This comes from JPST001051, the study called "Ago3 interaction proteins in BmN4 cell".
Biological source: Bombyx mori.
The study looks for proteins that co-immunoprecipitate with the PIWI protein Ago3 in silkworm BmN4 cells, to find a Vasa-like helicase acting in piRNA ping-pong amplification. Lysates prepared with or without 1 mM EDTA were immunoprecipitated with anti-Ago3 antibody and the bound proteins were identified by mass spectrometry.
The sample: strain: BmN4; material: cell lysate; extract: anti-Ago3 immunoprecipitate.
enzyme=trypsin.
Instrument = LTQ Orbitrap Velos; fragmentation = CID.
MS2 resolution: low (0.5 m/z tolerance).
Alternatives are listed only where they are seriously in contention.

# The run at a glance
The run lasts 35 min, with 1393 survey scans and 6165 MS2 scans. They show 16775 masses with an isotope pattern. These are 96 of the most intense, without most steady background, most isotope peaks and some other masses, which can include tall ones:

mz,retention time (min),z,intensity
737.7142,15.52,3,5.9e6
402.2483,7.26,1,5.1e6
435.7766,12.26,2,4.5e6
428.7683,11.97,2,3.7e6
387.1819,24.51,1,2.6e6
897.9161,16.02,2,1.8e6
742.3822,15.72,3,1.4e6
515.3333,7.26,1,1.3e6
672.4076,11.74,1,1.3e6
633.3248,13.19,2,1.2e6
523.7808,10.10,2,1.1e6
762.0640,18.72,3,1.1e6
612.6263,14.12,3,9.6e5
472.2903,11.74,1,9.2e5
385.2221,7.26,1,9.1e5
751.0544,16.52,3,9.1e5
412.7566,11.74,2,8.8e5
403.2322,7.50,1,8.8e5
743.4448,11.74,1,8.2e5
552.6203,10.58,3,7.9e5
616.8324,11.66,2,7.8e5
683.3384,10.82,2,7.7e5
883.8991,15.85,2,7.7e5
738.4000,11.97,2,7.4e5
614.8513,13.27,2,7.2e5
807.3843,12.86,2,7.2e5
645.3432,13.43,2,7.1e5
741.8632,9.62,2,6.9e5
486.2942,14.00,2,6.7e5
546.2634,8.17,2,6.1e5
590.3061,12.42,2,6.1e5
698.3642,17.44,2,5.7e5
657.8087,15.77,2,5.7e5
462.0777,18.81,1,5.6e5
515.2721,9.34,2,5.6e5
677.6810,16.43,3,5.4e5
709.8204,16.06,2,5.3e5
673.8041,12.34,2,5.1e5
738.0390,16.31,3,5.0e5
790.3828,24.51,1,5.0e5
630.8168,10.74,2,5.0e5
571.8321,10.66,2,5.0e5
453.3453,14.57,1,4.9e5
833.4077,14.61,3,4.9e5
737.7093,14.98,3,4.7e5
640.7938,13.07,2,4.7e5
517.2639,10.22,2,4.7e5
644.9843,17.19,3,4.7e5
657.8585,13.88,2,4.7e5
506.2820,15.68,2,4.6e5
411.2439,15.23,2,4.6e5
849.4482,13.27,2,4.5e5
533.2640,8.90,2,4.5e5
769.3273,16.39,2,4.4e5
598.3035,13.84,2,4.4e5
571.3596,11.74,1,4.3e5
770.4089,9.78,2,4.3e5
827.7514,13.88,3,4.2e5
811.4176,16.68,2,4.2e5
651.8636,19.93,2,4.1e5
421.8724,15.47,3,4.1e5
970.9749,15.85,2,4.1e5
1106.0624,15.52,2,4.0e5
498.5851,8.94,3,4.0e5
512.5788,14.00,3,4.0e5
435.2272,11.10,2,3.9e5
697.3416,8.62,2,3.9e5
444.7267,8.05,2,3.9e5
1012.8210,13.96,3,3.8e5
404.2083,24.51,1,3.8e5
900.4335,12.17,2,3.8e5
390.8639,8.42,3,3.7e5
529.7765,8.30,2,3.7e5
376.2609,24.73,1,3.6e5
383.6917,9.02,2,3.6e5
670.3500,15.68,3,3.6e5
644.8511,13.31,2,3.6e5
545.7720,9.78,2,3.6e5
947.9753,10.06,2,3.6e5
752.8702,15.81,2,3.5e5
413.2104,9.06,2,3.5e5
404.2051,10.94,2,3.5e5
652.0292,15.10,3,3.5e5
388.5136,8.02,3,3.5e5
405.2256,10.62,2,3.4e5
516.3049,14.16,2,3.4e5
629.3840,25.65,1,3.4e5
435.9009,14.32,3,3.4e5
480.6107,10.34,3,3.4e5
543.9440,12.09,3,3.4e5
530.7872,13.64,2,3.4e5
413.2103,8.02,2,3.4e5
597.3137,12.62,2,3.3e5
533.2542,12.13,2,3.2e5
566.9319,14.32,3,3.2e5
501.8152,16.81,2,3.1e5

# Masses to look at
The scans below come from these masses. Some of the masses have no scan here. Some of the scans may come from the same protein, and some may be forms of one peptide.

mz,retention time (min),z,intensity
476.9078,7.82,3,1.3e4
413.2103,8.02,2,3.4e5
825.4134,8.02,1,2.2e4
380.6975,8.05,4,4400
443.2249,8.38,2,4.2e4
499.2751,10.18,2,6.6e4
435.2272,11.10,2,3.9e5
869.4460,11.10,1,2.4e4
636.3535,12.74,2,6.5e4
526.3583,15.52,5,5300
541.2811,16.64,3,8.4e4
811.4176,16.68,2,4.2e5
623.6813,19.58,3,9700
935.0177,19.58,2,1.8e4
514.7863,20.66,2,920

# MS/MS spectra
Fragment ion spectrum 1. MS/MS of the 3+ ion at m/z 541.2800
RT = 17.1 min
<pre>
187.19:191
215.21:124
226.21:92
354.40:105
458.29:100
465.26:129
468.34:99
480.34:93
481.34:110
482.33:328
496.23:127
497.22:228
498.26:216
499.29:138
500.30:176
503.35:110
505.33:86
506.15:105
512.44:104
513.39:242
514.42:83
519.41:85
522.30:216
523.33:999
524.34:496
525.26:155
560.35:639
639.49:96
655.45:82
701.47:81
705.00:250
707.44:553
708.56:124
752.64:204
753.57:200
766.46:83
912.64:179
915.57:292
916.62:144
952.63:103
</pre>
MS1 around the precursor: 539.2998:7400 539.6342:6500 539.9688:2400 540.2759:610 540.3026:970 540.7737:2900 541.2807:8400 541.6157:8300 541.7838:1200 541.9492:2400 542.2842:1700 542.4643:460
Best match: TLPPETLYFGDNVR
Conf.: high
Labelled peaks: 503.35 [y4], 560.35 [y5], 707.44 [y6], 354.40 [y6²⁺], 215.21 [b2], 639.49 [b6], 915.57 [b8], 458.29 [b8²⁺], 187.19 [a2], 708.56 [y6 13C], 916.62 [b8 13C]

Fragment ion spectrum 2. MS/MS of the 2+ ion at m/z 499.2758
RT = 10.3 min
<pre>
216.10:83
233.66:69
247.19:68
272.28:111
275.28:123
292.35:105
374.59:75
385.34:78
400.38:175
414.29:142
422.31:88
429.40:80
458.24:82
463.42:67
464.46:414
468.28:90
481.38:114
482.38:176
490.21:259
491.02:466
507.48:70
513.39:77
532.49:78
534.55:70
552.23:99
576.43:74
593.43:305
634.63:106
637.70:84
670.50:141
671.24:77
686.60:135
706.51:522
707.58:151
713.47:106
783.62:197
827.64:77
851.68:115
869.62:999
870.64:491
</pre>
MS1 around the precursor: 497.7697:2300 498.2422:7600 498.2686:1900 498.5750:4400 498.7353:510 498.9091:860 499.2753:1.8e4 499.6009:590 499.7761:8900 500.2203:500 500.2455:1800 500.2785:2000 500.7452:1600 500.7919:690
Best match: KYIESVMK
Conf.: medium
Labelled peaks: 464.46 [y4], 593.43 [y5], 706.51 [y6], 869.62 [y7], 292.35 [b2], 534.55 [b4], 851.68 [b7], 576.43 [y5-NH3], 275.28 [b2-NH3], 707.58 [y6 13C], 870.64 [y7 13C]

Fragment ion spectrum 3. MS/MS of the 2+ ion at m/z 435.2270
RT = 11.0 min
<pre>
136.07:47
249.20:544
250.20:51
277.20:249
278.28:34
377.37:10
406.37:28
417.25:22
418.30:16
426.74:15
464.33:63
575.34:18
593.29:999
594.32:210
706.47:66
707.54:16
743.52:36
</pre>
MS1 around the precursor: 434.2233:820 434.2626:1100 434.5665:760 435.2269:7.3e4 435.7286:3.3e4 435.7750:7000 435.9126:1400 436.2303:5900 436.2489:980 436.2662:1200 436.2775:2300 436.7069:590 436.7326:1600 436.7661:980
Best match: YIESVMK
Conf.: high
Labelled peaks: 278.28 [y2], 377.37 [y3], 464.33 [y4], 593.29 [y5], 706.47 [y6], 277.20 [b2], 406.37 [b3], 249.20 [a2], 594.32 [y5 13C], 707.54 [y6 13C]

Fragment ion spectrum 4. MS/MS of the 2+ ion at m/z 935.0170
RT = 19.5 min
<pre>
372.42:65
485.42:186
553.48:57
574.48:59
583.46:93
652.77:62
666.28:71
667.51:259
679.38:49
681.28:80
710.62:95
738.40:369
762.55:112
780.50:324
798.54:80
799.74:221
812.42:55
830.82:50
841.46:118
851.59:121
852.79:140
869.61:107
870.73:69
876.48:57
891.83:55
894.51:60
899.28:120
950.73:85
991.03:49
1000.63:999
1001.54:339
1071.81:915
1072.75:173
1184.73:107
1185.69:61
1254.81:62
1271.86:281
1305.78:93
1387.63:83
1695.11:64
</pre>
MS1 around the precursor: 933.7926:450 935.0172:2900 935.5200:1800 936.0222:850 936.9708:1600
Best match: LAGWGLSIAPETVNLTAR
Conf.: fairly high
Labelled peaks: 574.48 [y5], 1000.63 [y9], 1071.81 [y10], 1184.73 [y11], 1271.86 [y12], 485.42 [b5], 798.54 [b8], 869.61 [b9], 1695.11 [b17], 1254.81 [y12-NH3], 667.51 [b7-H2O], 780.50 [b8-H2O], 851.59 [b9-H2O], 870.73 [b9 13C], 1001.54 [y9 13C], 1072.75 [y10 13C], 1185.69 [y11 13C]

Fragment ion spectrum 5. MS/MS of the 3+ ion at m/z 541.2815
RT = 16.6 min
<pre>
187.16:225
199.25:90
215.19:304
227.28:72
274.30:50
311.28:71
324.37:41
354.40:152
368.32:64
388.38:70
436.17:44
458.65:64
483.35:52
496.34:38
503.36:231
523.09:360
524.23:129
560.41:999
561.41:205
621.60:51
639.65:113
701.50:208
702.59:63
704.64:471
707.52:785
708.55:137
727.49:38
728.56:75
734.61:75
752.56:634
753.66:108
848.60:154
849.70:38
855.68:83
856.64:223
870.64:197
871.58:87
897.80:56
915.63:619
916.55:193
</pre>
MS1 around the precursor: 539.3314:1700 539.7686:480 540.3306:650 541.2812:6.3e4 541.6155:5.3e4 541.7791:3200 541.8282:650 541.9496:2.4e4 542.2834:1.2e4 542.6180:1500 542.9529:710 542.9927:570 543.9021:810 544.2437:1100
Same precursor as scan 1. The peaks in common include that scan's b2, b8, b8²⁺, y4, y5, y6 and y6²⁺.
Best match: TLPPETLYFGDNVR
Conf.: high
Labelled peaks: 274.30 [y2], 388.38 [y3], 503.36 [y4], 560.41 [y5], 707.52 [y6], 354.40 [y6²⁺], 870.64 [y7], 704.64 [y12²⁺], 215.19 [b2], 752.56 [b7], 915.63 [b8], 458.65 [b8²⁺], 483.35 [y8-H2O²⁺], 734.61 [b7-H2O], 523.09 [b9-H2O²⁺], 561.41 [y5 13C], 708.55 [y6 13C], 753.66 [b7 13C], 871.58 [y7 13C], 916.55 [b8 13C]

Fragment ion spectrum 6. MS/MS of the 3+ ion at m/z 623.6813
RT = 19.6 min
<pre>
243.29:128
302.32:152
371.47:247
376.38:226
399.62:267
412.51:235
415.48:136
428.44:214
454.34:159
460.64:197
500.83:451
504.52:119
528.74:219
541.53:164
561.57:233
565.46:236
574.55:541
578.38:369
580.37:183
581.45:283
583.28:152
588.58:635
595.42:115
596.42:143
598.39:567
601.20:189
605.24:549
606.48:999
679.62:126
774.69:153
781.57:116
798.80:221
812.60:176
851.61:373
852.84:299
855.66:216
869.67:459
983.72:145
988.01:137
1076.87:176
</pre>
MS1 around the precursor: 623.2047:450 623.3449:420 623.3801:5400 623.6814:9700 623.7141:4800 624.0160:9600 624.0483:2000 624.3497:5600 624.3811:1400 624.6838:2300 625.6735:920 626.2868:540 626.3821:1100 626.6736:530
The same neutral mass as scan 4, in a different charge state and at about the same time. Shared peaks include that scan's b8, b9 and y5.
Best match: LAGWGLSIAPETVNLTAR
Conf.: fairly high
Labelled peaks: 460.64 [y4], 574.55 [y5], 774.69 [y7], 500.83 [y9²⁺], 428.44 [b4], 598.39 [b6], 798.80 [b8], 869.67 [b9], 812.60 [b16²⁺], 983.72 [y9-NH3]

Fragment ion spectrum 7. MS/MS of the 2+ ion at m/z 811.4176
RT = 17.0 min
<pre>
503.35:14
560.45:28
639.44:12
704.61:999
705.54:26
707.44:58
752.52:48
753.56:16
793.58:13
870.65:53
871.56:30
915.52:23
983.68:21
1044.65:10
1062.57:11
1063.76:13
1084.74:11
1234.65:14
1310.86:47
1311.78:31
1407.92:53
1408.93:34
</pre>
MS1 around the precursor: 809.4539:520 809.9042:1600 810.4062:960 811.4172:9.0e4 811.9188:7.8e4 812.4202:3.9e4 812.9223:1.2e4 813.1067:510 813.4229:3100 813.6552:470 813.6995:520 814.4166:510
Same neutral mass as scan 5, at another charge and at about the same time. Recurring here: scan 5's b7, b8, y4, y5, y6, y7 and y12²⁺.
Best match: TLPPETLYFGDNVR
Conf.: high
Labelled peaks: 503.35 [y4], 560.45 [y5], 707.44 [y6], 870.65 [y7], 983.68 [y8], 1310.86 [y11], 1407.92 [y12], 704.61 [y12²⁺], 639.44 [b6], 752.52 [b7], 915.52 [b8], 1062.57 [b9], 1234.65 [b11], 1044.65 [b9-H2O], 753.56 [b7 13C], 871.56 [y7 13C], 1311.78 [y11 13C], 1408.93 [y12 13C]

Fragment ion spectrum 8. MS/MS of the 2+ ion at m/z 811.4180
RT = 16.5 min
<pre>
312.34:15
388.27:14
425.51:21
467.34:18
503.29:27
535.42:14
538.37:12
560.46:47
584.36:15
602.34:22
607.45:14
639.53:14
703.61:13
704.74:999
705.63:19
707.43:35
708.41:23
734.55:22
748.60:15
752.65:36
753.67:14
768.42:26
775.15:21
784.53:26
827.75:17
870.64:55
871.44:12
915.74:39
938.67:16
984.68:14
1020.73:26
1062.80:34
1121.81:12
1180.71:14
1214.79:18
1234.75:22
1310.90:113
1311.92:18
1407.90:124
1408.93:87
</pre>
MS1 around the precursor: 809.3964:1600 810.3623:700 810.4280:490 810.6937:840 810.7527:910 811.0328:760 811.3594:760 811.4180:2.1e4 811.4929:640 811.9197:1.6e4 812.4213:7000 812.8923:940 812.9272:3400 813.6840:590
The same precursor as scan 7. Recurring here: that scan's b9, b11, y5, y6, y7, y11, y12 and y12²⁺.
Best match: TLPPETLYFGDNVR
Conf.: high
Labelled peaks: 560.46 [y5], 707.43 [y6], 870.64 [y7], 1310.90 [y11], 1407.90 [y12], 704.74 [y12²⁺], 639.53 [b6], 752.65 [b7], 915.74 [b8], 1062.80 [b9], 1234.75 [b11], 734.55 [b7-H2O], 753.67 [b7 13C], 871.44 [y7 13C], 1311.92 [y11 13C], 1408.93 [y12 13C]

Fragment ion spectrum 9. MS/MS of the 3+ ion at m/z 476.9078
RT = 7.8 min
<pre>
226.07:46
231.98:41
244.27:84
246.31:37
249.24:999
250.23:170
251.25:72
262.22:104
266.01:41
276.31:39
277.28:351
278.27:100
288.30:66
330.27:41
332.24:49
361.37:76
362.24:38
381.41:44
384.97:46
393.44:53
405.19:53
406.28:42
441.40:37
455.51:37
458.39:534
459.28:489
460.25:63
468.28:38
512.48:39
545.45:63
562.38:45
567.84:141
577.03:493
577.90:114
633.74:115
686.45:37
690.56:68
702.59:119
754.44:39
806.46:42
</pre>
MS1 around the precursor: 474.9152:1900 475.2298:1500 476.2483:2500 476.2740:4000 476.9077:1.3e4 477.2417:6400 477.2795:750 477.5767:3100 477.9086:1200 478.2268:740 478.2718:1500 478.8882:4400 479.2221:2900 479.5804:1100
Best match: YIESVM[Oxidation]KNETAK
Conf.: low
Labelled peaks: 562.38 [y5], 690.56 [y6], 512.48 [y9²⁺], 577.03 [y10²⁺], 633.74 [y11²⁺], 277.28 [b2], 567.84 [y10-H2O²⁺], 249.24 [a2]

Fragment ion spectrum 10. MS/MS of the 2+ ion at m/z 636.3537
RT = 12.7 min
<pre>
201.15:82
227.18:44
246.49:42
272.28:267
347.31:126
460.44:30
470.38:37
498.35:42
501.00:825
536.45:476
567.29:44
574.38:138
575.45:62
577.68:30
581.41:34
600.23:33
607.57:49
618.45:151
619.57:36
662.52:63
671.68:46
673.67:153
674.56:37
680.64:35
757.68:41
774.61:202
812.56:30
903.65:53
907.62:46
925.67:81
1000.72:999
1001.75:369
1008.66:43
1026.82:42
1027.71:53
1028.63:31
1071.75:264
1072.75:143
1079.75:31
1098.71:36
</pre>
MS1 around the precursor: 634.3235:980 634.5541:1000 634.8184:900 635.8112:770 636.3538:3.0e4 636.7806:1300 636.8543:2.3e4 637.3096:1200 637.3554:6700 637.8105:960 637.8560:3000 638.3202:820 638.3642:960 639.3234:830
Against scan 4, this peptide measures about 597.33 Da lighter. The peaks in common include that scan's y5, y9 and y10. Moved by the same mass: that scan's b8 to 201.15 (b2 here), b9 to 272.28 (b3 here).
Best match: SIAPETVNLTAR
Conf.: high
Labelled peaks: 246.49 [y2], 347.31 [y3], 460.44 [y4], 574.38 [y5], 673.67 [y6], 774.61 [y7], 903.65 [y8], 1000.72 [y9], 501.00 [y9²⁺], 1071.75 [y10], 536.45 [y10²⁺], 201.15 [b2], 272.28 [b3], 498.35 [b5], 812.56 [b8], 925.67 [b9], 1026.82 [b10], 581.41 [b6-H2O], 680.64 [b7-H2O], 907.62 [b9-H2O], 1008.66 [b10-H2O], 1079.75 [b11-H2O], 470.38 [a5], 575.45 [y5 13C], 674.56 [y6 13C], 1001.75 [y9 13C], 1072.75 [y10 13C]

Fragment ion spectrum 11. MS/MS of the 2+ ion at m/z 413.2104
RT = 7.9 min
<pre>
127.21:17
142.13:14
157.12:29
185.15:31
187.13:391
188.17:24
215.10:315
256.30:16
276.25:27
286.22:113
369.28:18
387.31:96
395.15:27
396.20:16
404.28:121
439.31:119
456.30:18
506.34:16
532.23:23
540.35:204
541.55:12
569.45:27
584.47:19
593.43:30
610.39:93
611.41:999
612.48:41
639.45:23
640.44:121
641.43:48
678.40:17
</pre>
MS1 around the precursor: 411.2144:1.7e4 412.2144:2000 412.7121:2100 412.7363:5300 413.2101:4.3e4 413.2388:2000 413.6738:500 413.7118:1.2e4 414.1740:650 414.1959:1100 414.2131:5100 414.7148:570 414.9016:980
Best match: DVATYTR
Conf.: high
Labelled peaks: 276.25 [y2], 439.31 [y3], 540.35 [y4], 611.41 [y5], 215.10 [b2], 286.22 [b3], 387.31 [b4], 157.12 [y1-H2O], 593.43 [y5-H2O], 369.28 [b4-H2O], 532.23 [b5-H2O], 187.13 [a2], 404.28 [prec-H2O²⁺], 612.48 [y5 13C]

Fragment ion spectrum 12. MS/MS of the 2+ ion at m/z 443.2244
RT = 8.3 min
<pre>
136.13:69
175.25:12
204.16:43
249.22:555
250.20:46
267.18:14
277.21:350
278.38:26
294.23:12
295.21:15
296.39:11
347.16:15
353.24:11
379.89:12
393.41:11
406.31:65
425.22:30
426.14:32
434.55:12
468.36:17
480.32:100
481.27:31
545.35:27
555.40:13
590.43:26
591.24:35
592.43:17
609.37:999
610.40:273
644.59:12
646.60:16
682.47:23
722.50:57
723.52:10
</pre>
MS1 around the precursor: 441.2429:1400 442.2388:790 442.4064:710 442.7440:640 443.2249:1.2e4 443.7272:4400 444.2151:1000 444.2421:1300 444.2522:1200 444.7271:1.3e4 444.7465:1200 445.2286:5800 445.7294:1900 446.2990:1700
Compared with scan 3, the neutral mass is about 15.99 Da heavier. The peaks in common include scan 3's b2 and b3. Moved by the same mass: scan 3's y2 to 294.23, y4 to 480.32, y5 to 609.37, y6 to 722.50.
Best match: YIESVM[Oxidation]K
Conf.: high
Labelled peaks: 294.23 [y2], 480.32 [y4], 609.37 [y5], 722.50 [y6], 277.21 [b2], 406.31 [b3], 249.22 [a2], 481.27 [y4 13C], 610.40 [y5 13C], 723.52 [y6 13C]

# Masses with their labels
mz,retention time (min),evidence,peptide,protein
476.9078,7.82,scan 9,YIESVM[Oxidation]KNETAK (uncertain),"AGO3, if the peptide is right"
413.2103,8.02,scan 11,DVATYTR,AGO3
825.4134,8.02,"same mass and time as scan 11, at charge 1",DVATYTR,AGO3
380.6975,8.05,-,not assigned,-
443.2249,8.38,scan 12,YIESVM[Oxidation]K,AGO3
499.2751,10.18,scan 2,KYIESVMK (uncertain),"AGO3, if the peptide is right"
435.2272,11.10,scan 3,YIESVMK,AGO3
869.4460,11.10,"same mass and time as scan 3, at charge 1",YIESVMK,AGO3
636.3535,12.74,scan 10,SIAPETVNLTAR,AGO3
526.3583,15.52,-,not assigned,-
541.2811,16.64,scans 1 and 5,TLPPETLYFGDNVR,AGO3
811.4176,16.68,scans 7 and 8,TLPPETLYFGDNVR,AGO3
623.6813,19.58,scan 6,LAGWGLSIAPETVNLTAR,AGO3
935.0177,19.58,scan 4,LAGWGLSIAPETVNLTAR,AGO3
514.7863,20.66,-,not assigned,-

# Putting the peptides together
- Scans 1, 3, 4, 5, 6, 7, 8, 10, 11 and 12: 5 peptides of Piwi-like protein Ago3 (AGO3, A9ZSZ2). These scans cover residues 469-475, 488-494 and 502-533 of its 926 residues. Scans 2 and 9 may belong here too.